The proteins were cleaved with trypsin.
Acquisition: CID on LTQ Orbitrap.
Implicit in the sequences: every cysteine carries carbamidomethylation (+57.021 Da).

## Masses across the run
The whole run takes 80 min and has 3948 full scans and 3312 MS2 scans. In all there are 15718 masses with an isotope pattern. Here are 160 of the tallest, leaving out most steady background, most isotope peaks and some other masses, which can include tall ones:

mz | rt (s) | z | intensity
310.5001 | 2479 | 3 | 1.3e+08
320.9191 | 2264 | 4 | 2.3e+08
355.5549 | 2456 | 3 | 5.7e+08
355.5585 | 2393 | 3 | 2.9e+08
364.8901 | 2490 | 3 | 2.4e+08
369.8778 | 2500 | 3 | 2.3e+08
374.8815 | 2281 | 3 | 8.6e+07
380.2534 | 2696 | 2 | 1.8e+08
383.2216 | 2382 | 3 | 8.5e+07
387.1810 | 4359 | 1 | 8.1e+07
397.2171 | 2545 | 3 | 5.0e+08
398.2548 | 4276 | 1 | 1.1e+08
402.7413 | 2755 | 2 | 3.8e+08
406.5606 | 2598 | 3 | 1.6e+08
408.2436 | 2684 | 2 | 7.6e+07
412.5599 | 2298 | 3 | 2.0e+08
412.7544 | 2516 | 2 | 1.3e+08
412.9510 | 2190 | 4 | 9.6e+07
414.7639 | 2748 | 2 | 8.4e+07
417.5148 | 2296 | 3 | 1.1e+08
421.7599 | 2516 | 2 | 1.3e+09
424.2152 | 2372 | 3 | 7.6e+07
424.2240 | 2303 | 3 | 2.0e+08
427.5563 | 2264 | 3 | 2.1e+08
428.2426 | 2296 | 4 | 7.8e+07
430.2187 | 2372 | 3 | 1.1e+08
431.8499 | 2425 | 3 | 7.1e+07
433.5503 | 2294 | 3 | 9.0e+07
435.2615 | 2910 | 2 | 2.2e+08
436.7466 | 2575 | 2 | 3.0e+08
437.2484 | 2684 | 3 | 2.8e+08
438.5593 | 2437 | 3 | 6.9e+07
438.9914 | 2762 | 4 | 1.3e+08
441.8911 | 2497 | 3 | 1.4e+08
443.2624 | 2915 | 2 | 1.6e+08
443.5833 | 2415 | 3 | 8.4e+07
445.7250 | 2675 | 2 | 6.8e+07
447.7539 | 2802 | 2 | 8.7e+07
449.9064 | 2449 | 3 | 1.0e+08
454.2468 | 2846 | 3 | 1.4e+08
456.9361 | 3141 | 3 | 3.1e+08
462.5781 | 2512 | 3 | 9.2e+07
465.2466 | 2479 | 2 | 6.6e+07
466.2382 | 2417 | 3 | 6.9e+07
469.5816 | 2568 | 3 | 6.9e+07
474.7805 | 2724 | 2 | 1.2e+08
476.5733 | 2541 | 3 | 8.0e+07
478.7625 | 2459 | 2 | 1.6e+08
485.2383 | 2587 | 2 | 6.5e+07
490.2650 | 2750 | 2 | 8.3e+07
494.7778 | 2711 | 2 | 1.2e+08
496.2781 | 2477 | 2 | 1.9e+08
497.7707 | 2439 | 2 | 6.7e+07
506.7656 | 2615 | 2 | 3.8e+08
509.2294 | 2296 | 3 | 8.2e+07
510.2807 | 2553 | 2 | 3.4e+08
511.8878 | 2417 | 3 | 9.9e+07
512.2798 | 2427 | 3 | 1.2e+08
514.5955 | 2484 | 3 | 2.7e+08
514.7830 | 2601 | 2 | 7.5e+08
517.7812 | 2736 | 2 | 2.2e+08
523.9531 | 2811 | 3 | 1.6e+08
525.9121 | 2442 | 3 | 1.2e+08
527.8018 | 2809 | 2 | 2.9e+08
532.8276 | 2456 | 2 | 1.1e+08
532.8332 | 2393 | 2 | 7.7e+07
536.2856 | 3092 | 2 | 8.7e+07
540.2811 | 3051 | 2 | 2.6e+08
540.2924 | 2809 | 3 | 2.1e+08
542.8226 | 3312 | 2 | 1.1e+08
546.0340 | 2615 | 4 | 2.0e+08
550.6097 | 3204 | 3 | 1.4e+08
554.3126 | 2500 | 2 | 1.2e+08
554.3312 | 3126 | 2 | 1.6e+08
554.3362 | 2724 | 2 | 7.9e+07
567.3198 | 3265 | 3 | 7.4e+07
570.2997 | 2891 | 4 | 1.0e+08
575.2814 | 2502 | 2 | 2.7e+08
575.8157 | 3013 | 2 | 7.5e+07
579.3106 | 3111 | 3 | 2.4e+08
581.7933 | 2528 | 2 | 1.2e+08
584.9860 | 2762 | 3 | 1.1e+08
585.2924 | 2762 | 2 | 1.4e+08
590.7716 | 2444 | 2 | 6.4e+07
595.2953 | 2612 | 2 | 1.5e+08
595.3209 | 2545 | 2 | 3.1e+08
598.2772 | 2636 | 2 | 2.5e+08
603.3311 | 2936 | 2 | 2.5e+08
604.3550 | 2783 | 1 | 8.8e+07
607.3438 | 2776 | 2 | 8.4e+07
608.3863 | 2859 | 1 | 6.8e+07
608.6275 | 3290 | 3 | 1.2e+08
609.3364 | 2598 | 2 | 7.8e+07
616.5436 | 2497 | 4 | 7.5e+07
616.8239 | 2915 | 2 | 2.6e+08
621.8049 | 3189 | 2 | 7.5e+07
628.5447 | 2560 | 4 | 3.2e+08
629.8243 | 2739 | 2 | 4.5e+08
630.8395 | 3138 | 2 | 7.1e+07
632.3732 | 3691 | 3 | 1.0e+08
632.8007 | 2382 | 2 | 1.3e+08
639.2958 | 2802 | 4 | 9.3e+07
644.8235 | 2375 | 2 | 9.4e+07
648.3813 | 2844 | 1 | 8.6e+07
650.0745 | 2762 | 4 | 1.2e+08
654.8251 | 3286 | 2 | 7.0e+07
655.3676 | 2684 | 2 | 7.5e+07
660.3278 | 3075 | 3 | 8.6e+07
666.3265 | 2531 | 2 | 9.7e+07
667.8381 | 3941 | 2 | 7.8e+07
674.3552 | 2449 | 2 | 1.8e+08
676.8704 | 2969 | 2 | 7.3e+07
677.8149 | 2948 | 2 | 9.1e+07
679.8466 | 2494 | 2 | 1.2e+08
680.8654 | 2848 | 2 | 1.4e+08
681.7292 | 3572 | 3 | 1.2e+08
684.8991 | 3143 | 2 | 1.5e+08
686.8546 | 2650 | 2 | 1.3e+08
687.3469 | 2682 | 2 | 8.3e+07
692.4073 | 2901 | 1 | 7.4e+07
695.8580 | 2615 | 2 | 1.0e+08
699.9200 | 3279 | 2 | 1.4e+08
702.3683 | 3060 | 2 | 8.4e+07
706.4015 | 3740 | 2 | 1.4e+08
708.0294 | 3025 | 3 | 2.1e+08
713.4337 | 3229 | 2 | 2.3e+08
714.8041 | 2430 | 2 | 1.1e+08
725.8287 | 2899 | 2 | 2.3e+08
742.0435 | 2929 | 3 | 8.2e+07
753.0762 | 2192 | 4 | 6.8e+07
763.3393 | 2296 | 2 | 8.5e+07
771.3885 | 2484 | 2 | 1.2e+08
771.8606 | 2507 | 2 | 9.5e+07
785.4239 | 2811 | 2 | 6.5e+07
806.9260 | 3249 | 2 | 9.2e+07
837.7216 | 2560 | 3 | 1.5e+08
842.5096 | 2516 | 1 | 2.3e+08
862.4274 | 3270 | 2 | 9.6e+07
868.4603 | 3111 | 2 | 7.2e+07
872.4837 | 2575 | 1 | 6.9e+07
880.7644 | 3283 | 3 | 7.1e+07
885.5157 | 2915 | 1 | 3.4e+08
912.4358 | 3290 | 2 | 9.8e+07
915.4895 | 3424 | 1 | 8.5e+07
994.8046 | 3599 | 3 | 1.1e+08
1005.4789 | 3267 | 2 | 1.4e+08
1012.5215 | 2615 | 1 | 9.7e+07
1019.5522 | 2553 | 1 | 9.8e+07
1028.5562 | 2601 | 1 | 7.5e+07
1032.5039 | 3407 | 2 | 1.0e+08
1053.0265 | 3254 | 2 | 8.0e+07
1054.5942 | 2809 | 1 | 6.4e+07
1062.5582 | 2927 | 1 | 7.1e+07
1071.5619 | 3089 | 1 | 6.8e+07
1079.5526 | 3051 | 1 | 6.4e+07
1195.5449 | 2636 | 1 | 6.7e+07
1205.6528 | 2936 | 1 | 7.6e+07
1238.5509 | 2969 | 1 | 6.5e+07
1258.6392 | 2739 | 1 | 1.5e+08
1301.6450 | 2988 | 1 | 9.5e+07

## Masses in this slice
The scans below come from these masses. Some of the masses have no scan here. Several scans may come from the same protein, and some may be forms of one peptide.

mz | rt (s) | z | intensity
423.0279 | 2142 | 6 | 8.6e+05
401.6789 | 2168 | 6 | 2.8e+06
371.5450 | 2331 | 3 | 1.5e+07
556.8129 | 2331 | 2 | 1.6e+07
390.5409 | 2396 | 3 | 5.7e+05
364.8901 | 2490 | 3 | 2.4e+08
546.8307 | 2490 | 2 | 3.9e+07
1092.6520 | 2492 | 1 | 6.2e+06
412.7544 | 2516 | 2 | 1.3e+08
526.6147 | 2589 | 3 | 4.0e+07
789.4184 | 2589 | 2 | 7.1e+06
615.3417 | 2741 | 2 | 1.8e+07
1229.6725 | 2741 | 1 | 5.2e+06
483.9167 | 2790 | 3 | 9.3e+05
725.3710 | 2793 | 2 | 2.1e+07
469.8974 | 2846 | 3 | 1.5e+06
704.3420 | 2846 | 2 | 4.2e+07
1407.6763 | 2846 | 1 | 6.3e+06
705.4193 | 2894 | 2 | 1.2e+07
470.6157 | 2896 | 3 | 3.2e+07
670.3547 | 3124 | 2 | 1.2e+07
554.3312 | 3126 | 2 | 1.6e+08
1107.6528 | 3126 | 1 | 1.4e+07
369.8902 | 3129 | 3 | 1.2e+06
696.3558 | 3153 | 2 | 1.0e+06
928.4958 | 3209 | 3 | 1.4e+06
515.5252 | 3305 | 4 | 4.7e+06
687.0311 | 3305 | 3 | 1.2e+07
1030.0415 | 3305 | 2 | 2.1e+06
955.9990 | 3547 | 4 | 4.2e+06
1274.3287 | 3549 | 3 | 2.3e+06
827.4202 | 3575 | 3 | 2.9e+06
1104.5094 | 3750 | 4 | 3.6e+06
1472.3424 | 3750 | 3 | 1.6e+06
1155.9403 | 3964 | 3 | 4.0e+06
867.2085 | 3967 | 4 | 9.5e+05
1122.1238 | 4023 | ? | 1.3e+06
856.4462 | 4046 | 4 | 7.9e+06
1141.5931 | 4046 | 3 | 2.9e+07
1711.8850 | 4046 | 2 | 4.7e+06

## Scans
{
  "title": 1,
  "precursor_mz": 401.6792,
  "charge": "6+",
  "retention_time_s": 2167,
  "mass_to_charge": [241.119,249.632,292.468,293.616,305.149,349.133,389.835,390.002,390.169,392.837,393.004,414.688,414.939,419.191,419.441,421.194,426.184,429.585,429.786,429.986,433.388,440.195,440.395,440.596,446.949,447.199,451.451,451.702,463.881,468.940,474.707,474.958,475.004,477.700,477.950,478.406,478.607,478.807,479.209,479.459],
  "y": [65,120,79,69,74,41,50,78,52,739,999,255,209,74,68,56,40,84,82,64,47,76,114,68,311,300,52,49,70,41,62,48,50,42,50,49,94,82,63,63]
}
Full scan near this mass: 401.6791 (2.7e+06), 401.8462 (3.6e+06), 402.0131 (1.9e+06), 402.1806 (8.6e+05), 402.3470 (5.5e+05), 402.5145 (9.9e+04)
Peak labels: {"y3++": 249.632, "y6++": 447.199, "y3-NH3++": 241.119, "y4-H2O++": 305.149, "b5-NH3++": 293.616}
Peptide call: [-17.0265]-QPHQEEEHEQKEEHEWHR
P(correct): 60%

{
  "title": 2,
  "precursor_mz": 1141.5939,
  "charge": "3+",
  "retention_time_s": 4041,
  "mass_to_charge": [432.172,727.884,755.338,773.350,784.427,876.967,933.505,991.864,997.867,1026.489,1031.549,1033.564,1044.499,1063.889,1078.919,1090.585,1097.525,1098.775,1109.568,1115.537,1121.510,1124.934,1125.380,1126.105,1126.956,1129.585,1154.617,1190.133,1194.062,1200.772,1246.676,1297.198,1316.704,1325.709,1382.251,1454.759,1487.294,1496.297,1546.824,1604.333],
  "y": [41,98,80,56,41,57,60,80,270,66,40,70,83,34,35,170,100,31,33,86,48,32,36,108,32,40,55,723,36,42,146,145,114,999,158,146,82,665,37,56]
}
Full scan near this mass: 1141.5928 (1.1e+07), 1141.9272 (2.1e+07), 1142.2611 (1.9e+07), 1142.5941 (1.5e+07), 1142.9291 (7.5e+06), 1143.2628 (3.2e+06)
Peak labels: {"y12": 1454.759, "y12++": 727.884, "y13++": 784.427, "y15++": 876.967, "y16++": 933.505, "y18++": 1033.564, "y19++": 1090.585, "y20++": 1126.105, "y21++": 1154.617, "y22++": 1190.133, "y23++": 1246.676, "y24++": 1297.198, "y25++": 1325.709, "y26++": 1382.251, "y28++": 1496.297, "y29++": 1546.824, "y29+++": 1031.549, "y30++": 1604.333, "b4": 432.172, "b7": 773.350, "b10": 1044.499, "b11": 1115.537, "y25-H2O++": 1316.704, "y28-H2O++": 1487.294, "b7-H2O": 755.338, "b10-H2O": 1026.489, "b11-H2O": 1097.525}
Peptide call: TNDTPMIGTLAGANSLLNALPEEVIQHTFNLK
P(correct): 99%

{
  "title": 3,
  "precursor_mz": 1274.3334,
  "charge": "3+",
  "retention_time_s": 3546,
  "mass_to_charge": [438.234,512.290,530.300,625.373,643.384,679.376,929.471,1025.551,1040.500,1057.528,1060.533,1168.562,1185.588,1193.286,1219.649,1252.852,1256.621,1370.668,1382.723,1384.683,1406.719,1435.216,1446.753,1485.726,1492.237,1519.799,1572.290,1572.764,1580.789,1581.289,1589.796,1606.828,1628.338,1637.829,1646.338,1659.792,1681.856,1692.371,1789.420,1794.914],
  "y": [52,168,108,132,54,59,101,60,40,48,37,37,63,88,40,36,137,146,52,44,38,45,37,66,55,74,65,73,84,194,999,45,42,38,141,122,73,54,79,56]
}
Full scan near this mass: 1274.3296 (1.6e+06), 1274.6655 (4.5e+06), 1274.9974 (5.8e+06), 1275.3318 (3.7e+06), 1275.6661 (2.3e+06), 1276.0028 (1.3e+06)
Peak labels: {"y4": 438.234, "y6": 679.376, "y8": 929.471, "y9": 1057.528, "y10": 1185.588, "y11": 1256.621, "y12": 1384.683, "y13": 1485.726, "y14": 1572.764, "y15": 1659.792, "y24++": 1370.668, "y28++": 1589.796, "y29++": 1646.338, "y30++": 1681.856, "b5": 530.300, "b6": 643.384, "b25++": 1382.723, "b26++": 1446.753, "b29++": 1628.338, "b30++": 1692.371, "y9-NH3": 1040.500, "y10-NH3": 1168.562, "y28-H2O++": 1580.789, "y28-NH3++": 1581.289, "y29-NH3++": 1637.829, "b5-H2O": 512.290, "b6-H2O": 625.373}
Peptide call: MITLAIPVNKPGRFESFFLSSTQAQQSYLQGFSK
P(correct): 90%

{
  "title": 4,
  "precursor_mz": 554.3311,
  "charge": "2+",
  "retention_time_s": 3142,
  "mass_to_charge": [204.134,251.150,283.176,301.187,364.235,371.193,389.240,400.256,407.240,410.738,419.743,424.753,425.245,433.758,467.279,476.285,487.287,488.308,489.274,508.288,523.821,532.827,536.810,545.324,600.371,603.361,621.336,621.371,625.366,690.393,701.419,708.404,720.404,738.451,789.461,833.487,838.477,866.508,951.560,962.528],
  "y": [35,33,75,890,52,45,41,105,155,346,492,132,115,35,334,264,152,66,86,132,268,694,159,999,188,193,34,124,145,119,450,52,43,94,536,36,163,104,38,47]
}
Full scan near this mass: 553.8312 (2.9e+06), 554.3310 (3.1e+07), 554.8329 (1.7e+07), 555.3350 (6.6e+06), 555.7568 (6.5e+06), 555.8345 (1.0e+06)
Peak labels: {"y5": 545.324, "y7": 701.419, "y8": 838.477, "y8++": 419.743, "y9": 951.560, "y9++": 476.285, "b4": 407.240, "y8-H2O++": 410.738, "y9-H2O++": 467.279, "internal-LH": 251.150}
Peptide call: GVLHGVEVAVK
P(correct): 90%

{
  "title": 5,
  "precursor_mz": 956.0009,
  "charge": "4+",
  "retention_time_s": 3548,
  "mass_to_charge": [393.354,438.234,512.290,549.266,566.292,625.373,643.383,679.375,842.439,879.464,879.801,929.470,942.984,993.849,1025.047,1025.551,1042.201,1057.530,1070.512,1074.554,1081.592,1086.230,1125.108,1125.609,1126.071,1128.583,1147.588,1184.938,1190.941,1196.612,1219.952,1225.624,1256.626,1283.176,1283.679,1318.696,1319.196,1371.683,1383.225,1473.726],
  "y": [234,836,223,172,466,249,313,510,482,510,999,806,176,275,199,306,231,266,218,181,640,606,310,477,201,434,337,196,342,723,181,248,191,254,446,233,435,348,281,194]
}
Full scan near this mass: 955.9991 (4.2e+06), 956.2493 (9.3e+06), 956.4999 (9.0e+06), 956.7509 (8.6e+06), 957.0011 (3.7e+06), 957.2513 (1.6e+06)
The same neutral mass as scan 3, in a different charge state and at about the same time. Recurring here: that scan's b6, y4, y6, y8, y9 and y11.
Peak labels: {"y4": 438.234, "y5": 566.292, "y6": 679.375, "y7": 842.439, "y8": 929.470, "y9": 1057.530, "y11": 1256.626, "b6": 643.383, "b18++": 1025.047, "b19++": 1081.592, "b20++": 1125.108, "b23++": 1283.176, "b24++": 1318.696, "b24+++": 879.464, "b27+++": 993.849, "b30+++": 1128.583, "b31+++": 1147.588, "b32+++": 1196.612, "b33+++": 1225.624, "y5-NH3": 549.266, "b5-H2O": 512.290, "b6-H2O": 625.373, "b24+++ iso1": 879.801, "b18++ iso1": 1025.551, "b20++ iso1": 1125.609, "b23++ iso1": 1283.679, "b24++ iso1": 1319.196}
Peptide call: MITLAIPVNKPGRFESFFLSSTQAQQSYLQGFSK
P(correct): 90%

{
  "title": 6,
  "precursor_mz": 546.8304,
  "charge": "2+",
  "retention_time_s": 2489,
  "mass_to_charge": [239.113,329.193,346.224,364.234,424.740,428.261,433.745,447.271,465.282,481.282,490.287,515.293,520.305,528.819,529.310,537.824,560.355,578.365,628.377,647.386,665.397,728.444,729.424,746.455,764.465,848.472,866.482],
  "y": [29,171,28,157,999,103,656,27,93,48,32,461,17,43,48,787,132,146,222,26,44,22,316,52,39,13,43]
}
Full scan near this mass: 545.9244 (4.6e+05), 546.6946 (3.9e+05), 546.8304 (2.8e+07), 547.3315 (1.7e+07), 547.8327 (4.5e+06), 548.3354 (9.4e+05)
Peak labels: {"y3": 329.193, "y8": 866.482, "y8++": 433.745, "y9++": 490.287, "b7": 764.465, "y8-H2O": 848.472, "y8-H2O++": 424.740, "y9-H2O++": 481.282, "b7-H2O": 746.455, "p-H2O++": 537.824, "internal-ILH": 364.234}
Peptide call: LIILHSSPGR
P(correct): 85%

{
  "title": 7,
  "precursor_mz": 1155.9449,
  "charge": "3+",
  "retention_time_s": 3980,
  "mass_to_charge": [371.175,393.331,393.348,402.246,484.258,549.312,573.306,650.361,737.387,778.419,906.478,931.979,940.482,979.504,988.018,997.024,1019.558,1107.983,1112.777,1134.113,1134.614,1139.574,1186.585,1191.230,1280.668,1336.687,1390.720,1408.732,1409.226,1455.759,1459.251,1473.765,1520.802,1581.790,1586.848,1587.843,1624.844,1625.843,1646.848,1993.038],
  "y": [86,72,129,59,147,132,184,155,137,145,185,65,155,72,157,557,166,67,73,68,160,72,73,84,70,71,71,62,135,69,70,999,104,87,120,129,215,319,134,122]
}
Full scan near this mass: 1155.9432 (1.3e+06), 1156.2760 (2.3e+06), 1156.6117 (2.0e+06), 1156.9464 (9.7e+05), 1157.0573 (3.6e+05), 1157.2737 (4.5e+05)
Peak labels: {"y3": 402.246, "y4": 549.312, "y5": 650.361, "y6": 778.419, "y7": 906.478, "y8": 1019.558, "y12": 1473.765, "y12++": 737.387, "y13": 1586.848, "b11": 1139.574, "b16": 1581.790, "b19++": 940.482, "b20": 1993.038, "b20++": 997.024, "b25++": 1280.668, "b27++": 1408.732, "b28++": 1459.251, "y12-H2O": 1455.759, "b20-H2O++": 988.018, "b27++ iso1": 1409.226, "y13 iso1": 1587.843}
Peptide call: TNDRPSIGNLAGANSLLNALPEEVIQQTFNLR
P(correct): 90%

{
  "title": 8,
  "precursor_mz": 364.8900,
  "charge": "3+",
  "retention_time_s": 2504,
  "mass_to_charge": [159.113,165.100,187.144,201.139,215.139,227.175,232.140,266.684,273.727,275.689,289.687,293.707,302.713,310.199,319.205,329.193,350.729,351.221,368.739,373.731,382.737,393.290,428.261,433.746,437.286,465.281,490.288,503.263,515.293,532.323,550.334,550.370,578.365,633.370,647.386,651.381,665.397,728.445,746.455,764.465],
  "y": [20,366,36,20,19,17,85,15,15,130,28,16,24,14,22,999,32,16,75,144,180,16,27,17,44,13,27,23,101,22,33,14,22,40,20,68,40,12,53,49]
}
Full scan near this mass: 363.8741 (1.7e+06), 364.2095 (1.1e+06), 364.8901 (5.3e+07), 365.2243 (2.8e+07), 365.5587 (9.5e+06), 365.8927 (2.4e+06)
The same neutral mass as scan 6, at another charge and at about the same time. The peaks in common include scan 6's b7, y3, y8++ and y9++.
Peak labels: {"y2": 232.140, "y3": 329.193, "y3++": 165.100, "y8++": 433.746, "y9++": 490.288, "b2": 227.175, "b7": 764.465, "b7++": 382.737, "b7-H2O": 746.455, "b7-H2O++": 373.731}
Peptide call: LIILHSSPGR
P(correct): 95%

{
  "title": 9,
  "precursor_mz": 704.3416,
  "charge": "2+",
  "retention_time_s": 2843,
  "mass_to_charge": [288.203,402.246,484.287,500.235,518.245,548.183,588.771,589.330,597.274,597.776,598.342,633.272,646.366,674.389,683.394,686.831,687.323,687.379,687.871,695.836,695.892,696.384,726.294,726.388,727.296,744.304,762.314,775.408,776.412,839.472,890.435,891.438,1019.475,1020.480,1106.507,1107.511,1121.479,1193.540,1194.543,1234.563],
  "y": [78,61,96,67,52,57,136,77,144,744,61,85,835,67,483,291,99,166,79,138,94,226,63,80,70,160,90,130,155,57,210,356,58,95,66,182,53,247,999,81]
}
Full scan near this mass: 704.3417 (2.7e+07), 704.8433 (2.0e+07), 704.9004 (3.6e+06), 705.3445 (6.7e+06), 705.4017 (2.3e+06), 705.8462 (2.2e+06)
Peak labels: {"y2": 288.203, "y3": 402.246, "y5": 646.366, "y6": 775.408, "y7": 890.435, "y8": 1019.475, "y9": 1106.507, "y10": 1193.540, "y10++": 597.274, "b5": 518.245, "b6": 633.272, "b7": 762.314, "b5-H2O": 500.235, "b7-H2O": 744.304}
Peptide call: TISSEDEPFNLR
P(correct): 99%

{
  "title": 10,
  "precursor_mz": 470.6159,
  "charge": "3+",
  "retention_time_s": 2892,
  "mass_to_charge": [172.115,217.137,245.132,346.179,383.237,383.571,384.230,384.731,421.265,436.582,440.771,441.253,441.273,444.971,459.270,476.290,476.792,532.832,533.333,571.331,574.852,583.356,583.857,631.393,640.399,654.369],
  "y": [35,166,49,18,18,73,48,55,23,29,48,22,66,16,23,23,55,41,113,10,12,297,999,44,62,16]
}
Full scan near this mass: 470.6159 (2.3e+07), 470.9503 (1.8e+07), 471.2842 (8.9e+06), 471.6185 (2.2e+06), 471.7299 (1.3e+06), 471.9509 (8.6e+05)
Relative to scan 3, this peptide measures about 2411.15 Da lighter. Shifted by that mass, divided by the ion's charge: scan 3's y28++ to 384.230 (y7++ here), y29++ to 440.771 (y8++ here), y30++ to 476.290 (y9++ here).
Peak labels: {"y5": 571.331, "y7++": 384.230, "y8++": 440.771, "y9++": 476.290, "y10++": 532.832, "y11++": 583.356, "b2": 245.132, "b3": 346.179, "b4-H2O": 441.253, "a2": 217.137}
Peptide call: MITLAIPVNKPGR
P(correct): 99%

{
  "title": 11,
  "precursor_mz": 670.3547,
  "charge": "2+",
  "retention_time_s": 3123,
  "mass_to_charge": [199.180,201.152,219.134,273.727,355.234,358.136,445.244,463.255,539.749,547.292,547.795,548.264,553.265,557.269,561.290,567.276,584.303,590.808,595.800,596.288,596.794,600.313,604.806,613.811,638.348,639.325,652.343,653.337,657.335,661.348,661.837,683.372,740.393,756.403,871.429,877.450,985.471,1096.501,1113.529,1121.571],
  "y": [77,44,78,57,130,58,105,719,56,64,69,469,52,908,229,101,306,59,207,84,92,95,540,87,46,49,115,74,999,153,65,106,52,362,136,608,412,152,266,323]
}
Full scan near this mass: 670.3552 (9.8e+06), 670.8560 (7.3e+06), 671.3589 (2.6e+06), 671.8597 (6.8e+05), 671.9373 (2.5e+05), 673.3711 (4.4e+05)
Peak labels: {"y6": 756.403, "y7": 871.429, "y9": 1113.529, "y9++": 557.269, "y10++": 613.811, "b5": 584.303, "y9-NH3": 1096.501, "y9-H2O++": 548.264, "y10-H2O++": 604.806, "b5-NH3": 567.276, "a2": 199.180, "p-H2O++": 661.348, "p-NH3++": 661.837, "internal-NQD": 358.136}
Peptide call: LLNQDPFHEVK
P(correct): 55%
Runners-up: LLQNDPFHEVK [35%]
The peaks leave doubt about the order of one residue pair.

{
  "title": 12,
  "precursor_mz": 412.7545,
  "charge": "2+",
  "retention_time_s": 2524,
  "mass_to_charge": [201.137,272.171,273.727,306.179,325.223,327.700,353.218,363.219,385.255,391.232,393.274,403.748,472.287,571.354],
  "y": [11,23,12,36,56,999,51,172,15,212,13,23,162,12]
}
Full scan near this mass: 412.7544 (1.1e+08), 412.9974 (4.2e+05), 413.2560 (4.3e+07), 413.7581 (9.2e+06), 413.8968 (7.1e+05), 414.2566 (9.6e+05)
Peak labels: {"y2": 272.171, "y3": 385.255, "p-H2O++": 403.748}
Peptide call: LTPAGLPR
P(correct): 45%
Runners-up: ITPAGIPR [45%]
I/L variants: identical fragment masses.

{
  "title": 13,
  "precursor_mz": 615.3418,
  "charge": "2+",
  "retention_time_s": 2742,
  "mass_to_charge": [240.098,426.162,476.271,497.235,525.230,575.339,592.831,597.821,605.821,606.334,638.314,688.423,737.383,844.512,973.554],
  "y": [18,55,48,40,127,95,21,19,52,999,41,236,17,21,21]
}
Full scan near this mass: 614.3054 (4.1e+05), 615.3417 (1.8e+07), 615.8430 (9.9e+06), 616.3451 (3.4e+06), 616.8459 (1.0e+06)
Peak labels: {"y4": 476.271, "y5": 575.339, "y6": 688.423, "y8": 844.512, "y9": 973.554, "b2-NH3": 240.098, "b4-NH3": 426.162, "b5-NH3": 525.230, "b6-NH3": 638.314, "b7-NH3": 737.383, "p-H2O++": 606.334}
Peptide call: QQEGVIVELSK
P(correct): 90%
Runners-up: QQEGVIVEISK [5%]
I/L variants: identical fragment masses.

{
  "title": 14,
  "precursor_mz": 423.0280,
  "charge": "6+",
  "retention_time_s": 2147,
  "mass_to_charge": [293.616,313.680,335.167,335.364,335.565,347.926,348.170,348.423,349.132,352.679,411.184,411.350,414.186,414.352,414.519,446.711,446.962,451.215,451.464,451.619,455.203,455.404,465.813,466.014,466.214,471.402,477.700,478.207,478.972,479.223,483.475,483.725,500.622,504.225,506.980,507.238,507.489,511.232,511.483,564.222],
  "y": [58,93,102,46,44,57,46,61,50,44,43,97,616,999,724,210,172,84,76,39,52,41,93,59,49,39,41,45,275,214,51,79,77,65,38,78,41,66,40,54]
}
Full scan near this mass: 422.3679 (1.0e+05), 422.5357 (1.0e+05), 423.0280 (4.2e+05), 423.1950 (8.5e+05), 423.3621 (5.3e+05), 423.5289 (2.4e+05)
Peak labels: {"y4++": 313.680, "b9++": 564.222, "b5-NH3++": 293.616}
Peptide call: [-17.0265]-QPHQEEEHEQKEEHEWHRK
P(correct): 60%

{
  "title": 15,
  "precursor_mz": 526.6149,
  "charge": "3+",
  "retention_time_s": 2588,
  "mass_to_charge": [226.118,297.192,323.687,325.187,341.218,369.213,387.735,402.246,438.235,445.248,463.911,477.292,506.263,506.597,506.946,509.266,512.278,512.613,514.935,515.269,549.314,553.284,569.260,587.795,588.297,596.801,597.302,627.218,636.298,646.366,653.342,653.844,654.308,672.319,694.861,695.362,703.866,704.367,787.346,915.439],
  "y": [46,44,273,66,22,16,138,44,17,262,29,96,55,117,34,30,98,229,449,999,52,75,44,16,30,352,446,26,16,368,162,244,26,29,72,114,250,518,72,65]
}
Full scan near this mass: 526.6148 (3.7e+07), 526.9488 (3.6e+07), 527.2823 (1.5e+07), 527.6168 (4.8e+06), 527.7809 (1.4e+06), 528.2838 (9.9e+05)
Peak labels: {"y3": 402.246, "y4": 549.314, "y5": 646.366, "y5++": 323.687, "y6++": 387.735, "y7++": 445.248, "y9++": 553.284, "y10++": 596.801, "y11++": 653.342, "y12++": 703.866, "b9++": 515.269, "y10-H2O++": 587.795, "y12-H2O++": 694.861, "b3-NH3": 369.213, "b6-NH3": 672.319, "b7-NH3": 787.346, "b8-NH3": 915.439, "b9-H2O++": 506.263, "y10++ iso1": 597.302, "y11++ iso1": 653.844, "y12-H2O++ iso1": 695.362}
Peptide call: [+43.0058]-KTISSEDKPFNLR
P(correct): 85%
Runners-up: K[+43.0058]TISSEDKPFNLR [5%]
The peaks do not settle the modification site.

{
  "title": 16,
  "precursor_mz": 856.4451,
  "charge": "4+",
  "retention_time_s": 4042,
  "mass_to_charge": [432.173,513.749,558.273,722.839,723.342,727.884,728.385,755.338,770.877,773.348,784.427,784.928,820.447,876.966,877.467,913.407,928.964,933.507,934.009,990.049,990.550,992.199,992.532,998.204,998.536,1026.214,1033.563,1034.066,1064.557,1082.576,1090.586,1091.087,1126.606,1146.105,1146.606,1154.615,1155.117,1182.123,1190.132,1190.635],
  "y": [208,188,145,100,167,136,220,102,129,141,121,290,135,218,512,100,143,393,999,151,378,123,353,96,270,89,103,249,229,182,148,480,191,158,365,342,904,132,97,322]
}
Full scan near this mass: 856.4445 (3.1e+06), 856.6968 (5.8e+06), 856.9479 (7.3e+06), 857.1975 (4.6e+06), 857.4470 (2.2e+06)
The same neutral mass as scan 2, at another charge and at about the same time. Shared peaks include that scan's y12++, y13++, y15++, y16++, y18++, y19++, y21++ and y22++.
Peak labels: {"y12++": 727.884, "y13++": 784.427, "y15++": 876.966, "y16++": 933.507, "y17++": 990.049, "y18++": 1033.563, "y19++": 1090.586, "y21++": 1154.615, "y22++": 1190.132, "b4": 432.173, "b7": 773.348, "y21-NH3++": 1146.105, "b7-H2O": 755.338, "b9-H2O": 913.407, "y12++ iso1": 728.385, "y18++ iso1": 1034.066, "y21-NH3++ iso1": 1146.606, "y21++ iso1": 1155.117}
Peptide call: TNDTPMIGTLAGANSLLNALPEEVIQHTFNLK
P(correct): 90%

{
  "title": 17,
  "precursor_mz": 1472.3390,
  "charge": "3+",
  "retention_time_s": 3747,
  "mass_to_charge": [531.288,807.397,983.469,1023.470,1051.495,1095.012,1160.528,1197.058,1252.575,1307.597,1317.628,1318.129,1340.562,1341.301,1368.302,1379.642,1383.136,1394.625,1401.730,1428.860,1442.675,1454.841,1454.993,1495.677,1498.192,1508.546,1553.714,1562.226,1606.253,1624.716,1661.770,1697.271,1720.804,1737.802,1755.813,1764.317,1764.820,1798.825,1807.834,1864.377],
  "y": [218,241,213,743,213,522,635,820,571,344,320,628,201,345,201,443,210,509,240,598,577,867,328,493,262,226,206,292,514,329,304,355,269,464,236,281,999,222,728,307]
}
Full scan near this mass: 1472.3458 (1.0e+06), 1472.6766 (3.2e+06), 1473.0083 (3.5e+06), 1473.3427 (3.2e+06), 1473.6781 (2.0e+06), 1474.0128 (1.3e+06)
Peak labels: {"y4": 531.288, "y6": 807.397, "y8": 1023.470, "y9": 1160.528, "y10": 1307.597, "y11": 1394.625, "y12": 1495.677, "y13": 1624.716, "y14": 1737.802, "y17++": 1051.495, "y18++": 1095.012, "y20++": 1197.058, "y22++": 1317.628, "y24++": 1442.675, "y27++": 1606.253, "y29++": 1720.804, "y30++": 1764.317, "y31++": 1807.834, "y32++": 1864.377, "y34+++": 1341.301, "y35+++": 1379.642, "y21-NH3++": 1252.575, "y25-NH3++": 1498.192, "y26-NH3++": 1562.226, "y28-NH3++": 1661.770, "y30-NH3++": 1755.813, "y31-H2O++": 1798.825, "y22++ iso1": 1318.129, "y30++ iso1": 1764.820}
Peptide call: YDDFFLSSTQAQQSYLQGFSHNILETSFHSEFEEINR
P(correct): 99%

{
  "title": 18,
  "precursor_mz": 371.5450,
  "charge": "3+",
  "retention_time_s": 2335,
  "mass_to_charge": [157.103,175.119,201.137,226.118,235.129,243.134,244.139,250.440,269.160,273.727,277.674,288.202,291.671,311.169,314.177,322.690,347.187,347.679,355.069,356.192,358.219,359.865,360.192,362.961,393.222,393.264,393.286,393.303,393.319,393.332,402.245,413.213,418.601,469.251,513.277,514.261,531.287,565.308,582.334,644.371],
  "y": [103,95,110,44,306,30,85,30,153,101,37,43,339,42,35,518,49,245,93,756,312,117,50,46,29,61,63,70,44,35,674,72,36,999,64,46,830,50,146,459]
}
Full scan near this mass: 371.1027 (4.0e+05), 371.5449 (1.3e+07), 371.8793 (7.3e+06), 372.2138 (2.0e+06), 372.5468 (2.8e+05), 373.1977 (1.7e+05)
Peak labels: {"y1": 175.119, "y2": 288.202, "y3": 402.245, "y4": 531.287, "y5": 644.371, "y5++": 322.690, "b2": 244.139, "b4": 469.251, "b4++": 235.129, "b5": 582.334, "b5++": 291.671, "b6++": 356.192, "b7++": 413.213, "y4-H2O": 513.277, "y4-NH3": 514.261, "y5-NH3++": 314.177, "b5-NH3": 565.308, "b6-H2O++": 347.187, "b6-NH3++": 347.679, "internal-PQ": 226.118, "internal-LE": 243.134}
Peptide call: RSPQLENLR
P(correct): 99%

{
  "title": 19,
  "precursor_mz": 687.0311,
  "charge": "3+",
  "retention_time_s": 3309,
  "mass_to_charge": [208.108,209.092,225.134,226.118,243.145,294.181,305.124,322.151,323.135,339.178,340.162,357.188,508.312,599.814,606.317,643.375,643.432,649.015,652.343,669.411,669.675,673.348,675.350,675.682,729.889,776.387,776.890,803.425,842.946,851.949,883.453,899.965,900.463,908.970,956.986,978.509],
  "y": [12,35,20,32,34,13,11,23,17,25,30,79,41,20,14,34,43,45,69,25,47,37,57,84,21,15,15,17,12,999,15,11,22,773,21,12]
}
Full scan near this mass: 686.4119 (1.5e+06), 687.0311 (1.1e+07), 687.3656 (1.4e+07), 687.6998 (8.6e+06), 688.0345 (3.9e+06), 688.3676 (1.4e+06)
Peak labels: {"y2": 294.181, "y4": 508.312, "y10++": 599.814, "y11++": 673.348, "y12++": 729.889, "y13++": 803.425, "y14++": 851.949, "y15++": 908.970, "y15+++": 606.317, "y16+++": 649.015, "b2": 243.145, "b3": 357.188, "b13++": 776.387, "b15++": 883.453, "b16++": 956.986, "y14-H2O++": 842.946, "y15-H2O++": 899.965, "b2-H2O": 225.134, "b2-NH3": 226.118, "b3-H2O": 339.178, "b3-NH3": 340.162, "b8-H2O": 900.463, "b13++ iso1": 776.890}
Peptide call: NKNPFLFGSNRFETLFK
P(correct): 99%

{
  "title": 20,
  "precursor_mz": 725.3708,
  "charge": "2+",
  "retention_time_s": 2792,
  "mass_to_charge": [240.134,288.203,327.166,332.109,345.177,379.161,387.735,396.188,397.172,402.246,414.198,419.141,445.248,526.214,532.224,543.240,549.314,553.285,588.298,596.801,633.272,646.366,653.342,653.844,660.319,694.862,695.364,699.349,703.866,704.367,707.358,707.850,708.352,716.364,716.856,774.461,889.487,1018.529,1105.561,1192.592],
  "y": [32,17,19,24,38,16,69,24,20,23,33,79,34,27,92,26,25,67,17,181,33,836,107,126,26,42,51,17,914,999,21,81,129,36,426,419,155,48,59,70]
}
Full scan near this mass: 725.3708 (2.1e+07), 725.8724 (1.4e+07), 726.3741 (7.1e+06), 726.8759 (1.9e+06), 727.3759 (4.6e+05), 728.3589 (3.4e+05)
Compared with scan 15, this peptide measures about 128.10 Da lighter. The peaks in common include that scan's y3, y4, y5, y6++, y7++, y9++, y10++ and y11++.
Peak labels: {"y2": 288.203, "y3": 402.246, "y4": 549.314, "y5": 646.366, "y6": 774.461, "y6++": 387.735, "y7": 889.487, "y7++": 445.248, "y8": 1018.529, "y9": 1105.561, "y9++": 553.285, "y10": 1192.592, "y10++": 596.801, "y11++": 653.342, "b3": 345.177, "b2-H2O": 240.134, "b3-H2O": 327.166, "b4-H2O": 414.198, "b5-H2O": 543.240, "p-H2O++": 716.364, "p-NH3++": 716.856, "internal-SED": 332.109, "internal-SSED": 419.141, "y11++ iso1": 653.844}
Peptide call: [+43.0058]-TISSEDKPFNLR
P(correct): 90%

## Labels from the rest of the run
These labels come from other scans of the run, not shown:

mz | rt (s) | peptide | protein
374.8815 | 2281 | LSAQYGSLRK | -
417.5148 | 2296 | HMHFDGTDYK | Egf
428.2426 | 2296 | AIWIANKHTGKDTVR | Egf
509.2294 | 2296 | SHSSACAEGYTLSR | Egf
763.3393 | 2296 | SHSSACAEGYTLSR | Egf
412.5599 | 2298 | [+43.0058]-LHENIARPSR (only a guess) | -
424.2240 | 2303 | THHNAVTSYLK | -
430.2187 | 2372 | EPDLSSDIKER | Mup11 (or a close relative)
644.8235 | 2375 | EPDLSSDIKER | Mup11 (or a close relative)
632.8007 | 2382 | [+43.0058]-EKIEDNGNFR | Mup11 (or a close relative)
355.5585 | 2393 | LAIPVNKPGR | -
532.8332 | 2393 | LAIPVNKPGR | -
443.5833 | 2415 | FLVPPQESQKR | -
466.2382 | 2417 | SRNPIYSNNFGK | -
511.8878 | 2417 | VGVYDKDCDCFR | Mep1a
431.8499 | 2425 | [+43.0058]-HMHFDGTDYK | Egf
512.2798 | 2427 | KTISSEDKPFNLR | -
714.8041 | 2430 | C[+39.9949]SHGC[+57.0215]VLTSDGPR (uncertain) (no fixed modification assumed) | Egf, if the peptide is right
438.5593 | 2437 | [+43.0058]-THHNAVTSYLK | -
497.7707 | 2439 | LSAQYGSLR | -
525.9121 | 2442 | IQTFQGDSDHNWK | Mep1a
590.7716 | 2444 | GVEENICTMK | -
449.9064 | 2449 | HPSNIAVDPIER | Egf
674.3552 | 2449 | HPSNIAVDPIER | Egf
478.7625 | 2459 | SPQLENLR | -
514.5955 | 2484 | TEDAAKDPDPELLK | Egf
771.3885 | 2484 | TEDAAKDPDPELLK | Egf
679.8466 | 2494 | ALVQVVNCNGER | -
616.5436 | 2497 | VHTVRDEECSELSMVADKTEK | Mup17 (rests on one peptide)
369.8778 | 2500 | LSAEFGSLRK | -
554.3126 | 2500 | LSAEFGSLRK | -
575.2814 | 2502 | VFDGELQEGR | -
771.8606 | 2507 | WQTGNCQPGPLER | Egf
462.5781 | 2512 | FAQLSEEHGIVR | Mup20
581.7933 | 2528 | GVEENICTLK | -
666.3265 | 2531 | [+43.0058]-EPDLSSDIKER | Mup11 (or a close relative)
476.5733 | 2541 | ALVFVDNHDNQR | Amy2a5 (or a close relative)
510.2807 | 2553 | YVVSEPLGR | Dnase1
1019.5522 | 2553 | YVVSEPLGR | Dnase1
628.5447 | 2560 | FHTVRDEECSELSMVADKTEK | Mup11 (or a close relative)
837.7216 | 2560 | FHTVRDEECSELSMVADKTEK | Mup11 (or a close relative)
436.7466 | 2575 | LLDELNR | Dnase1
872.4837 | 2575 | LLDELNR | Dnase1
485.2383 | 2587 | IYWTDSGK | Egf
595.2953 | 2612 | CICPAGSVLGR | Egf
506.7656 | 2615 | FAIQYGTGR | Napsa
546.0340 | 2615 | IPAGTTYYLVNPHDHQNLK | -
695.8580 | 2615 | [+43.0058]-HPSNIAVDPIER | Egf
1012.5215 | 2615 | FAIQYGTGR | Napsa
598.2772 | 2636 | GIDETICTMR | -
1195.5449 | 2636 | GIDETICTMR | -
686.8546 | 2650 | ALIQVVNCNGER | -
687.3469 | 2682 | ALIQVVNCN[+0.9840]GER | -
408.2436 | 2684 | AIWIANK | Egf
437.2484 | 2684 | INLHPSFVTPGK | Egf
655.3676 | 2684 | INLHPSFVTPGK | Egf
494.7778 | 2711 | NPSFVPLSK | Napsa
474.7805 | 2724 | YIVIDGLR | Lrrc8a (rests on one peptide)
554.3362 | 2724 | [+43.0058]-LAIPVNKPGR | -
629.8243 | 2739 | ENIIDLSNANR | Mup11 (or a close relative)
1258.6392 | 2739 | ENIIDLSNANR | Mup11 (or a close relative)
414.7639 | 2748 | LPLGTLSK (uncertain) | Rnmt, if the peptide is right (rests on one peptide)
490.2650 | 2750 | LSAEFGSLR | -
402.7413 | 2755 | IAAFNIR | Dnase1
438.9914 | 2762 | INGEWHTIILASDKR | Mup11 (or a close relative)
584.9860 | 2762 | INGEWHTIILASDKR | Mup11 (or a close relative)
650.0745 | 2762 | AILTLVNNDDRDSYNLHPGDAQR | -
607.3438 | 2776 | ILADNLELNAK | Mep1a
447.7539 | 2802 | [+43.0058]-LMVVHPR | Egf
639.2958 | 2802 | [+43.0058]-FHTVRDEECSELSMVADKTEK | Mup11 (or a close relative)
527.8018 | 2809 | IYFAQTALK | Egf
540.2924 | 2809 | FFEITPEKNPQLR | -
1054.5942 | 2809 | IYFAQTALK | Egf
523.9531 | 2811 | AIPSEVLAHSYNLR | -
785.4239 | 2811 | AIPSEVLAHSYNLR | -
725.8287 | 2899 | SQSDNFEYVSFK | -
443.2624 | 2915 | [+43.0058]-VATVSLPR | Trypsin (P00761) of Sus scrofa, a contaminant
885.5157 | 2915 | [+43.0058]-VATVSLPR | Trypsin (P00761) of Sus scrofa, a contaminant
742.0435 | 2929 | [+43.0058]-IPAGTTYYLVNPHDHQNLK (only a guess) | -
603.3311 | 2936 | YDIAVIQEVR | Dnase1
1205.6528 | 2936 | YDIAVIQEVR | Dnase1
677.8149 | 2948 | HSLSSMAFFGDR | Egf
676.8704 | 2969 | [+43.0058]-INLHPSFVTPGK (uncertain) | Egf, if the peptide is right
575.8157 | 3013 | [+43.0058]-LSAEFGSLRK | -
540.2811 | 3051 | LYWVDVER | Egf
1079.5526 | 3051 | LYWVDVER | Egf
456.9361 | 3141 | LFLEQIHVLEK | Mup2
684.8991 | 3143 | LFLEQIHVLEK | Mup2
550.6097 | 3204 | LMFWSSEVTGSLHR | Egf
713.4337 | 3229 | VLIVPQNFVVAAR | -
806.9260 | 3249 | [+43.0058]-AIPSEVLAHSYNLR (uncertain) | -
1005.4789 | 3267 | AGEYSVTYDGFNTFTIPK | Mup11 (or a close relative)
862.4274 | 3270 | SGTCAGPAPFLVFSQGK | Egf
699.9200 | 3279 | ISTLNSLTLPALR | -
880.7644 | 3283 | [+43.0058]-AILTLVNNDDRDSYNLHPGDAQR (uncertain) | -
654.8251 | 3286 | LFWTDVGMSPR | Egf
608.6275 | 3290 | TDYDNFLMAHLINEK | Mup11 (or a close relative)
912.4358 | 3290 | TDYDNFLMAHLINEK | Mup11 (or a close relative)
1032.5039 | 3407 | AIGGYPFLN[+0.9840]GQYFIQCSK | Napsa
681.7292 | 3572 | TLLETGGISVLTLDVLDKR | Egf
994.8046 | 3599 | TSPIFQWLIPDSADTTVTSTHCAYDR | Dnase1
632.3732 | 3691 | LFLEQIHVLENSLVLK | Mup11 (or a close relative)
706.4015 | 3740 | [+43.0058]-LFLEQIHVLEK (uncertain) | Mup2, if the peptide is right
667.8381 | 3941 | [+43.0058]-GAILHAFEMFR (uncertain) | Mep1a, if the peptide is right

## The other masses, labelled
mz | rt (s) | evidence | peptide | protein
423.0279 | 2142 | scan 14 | [-17.0265]-QPHQEEEHEQKEEHEWHRK (uncertain) | -
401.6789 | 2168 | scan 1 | [-17.0265]-QPHQEEEHEQKEEHEWHR (uncertain) | -
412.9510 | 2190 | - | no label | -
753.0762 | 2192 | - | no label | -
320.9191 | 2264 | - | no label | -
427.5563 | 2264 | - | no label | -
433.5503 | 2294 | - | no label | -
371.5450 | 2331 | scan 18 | RSPQLENLR | -
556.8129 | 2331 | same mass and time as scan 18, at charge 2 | RSPQLENLR | -
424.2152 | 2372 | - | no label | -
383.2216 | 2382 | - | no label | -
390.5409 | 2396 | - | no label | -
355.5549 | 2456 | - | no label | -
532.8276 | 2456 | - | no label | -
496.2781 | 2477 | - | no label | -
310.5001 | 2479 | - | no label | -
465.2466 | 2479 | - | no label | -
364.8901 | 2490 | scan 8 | LIILHSSPGR | -
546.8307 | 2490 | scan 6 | LIILHSSPGR | -
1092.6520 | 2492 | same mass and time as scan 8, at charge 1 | LIILHSSPGR | -
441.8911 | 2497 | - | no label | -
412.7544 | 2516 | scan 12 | LTPAGLPR (I or L uncertain) | -
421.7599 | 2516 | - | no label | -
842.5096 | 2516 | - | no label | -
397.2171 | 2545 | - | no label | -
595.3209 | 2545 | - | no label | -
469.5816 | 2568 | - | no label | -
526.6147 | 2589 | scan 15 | [+43.0058]-KTISSEDKPFNLR (site uncertain) | -
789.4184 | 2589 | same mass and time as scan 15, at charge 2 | [+43.0058]-KTISSEDKPFNLR (site uncertain) | -
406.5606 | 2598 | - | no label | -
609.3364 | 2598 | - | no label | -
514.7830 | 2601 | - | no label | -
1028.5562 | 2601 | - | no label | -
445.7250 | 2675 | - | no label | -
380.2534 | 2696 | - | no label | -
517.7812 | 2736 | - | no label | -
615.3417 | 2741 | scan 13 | QQEGVIVELSK | -
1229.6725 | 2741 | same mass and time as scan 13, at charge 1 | QQEGVIVELSK | -
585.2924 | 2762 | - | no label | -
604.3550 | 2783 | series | likely a PEG-type polymer or detergent, one of a series 44.026 Da apart in neutral mass | -
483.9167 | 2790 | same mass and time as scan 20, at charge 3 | [+43.0058]-TISSEDKPFNLR | -
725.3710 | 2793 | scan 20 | [+43.0058]-TISSEDKPFNLR | -
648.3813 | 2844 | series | likely a PEG-type polymer or detergent, one of a series 44.026 Da apart in neutral mass | -
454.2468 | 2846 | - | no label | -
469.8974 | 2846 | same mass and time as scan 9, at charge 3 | TISSEDEPFNLR | -
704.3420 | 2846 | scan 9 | TISSEDEPFNLR | -
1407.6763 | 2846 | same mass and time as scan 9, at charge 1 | TISSEDEPFNLR | -
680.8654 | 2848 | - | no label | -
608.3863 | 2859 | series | likely a PEG-type polymer or detergent, one of a series 44.026 Da apart in neutral mass | -
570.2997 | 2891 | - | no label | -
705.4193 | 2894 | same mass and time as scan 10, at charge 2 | MITLAIPVNKPGR | -
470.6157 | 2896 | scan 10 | MITLAIPVNKPGR | -
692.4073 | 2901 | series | likely a PEG-type polymer or detergent, one of a series 44.026 Da apart in neutral mass | -
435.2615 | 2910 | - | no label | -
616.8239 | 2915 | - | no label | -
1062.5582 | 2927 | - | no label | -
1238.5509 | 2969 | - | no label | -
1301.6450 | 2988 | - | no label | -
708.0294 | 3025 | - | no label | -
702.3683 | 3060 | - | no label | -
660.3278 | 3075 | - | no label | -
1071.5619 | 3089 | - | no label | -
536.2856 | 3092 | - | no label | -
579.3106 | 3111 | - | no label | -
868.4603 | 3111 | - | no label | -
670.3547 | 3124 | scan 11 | LLNQDPFHEVK (uncertain) | -
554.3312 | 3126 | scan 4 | GVLHGVEVAVK | -
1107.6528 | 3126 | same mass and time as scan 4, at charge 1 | GVLHGVEVAVK | -
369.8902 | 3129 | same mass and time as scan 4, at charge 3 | GVLHGVEVAVK | -
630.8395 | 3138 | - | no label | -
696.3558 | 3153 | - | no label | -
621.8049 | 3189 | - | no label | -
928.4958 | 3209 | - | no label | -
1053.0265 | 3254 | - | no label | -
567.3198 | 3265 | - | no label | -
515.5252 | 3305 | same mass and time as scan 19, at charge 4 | NKNPFLFGSNRFETLFK | -
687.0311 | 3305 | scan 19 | NKNPFLFGSNRFETLFK | -
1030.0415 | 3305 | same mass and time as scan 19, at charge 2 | NKNPFLFGSNRFETLFK | -
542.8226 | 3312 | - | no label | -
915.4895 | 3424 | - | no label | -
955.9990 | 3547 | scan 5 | MITLAIPVNKPGRFESFFLSSTQAQQSYLQGFSK | -
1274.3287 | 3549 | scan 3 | MITLAIPVNKPGRFESFFLSSTQAQQSYLQGFSK | -
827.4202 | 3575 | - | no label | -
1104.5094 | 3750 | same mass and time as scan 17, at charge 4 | YDDFFLSSTQAQQSYLQGFSHNILETSFHSEFEEINR | -
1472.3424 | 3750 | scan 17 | YDDFFLSSTQAQQSYLQGFSHNILETSFHSEFEEINR | -
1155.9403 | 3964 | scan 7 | TNDRPSIGNLAGANSLLNALPEEVIQQTFNLR | -
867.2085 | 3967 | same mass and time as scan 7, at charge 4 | TNDRPSIGNLAGANSLLNALPEEVIQQTFNLR | -
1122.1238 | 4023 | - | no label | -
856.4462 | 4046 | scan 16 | TNDTPMIGTLAGANSLLNALPEEVIQHTFNLK | -
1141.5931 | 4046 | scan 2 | TNDTPMIGTLAGANSLLNALPEEVIQHTFNLK | -
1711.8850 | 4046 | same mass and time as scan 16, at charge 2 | TNDTPMIGTLAGANSLLNALPEEVIQHTFNLK | -
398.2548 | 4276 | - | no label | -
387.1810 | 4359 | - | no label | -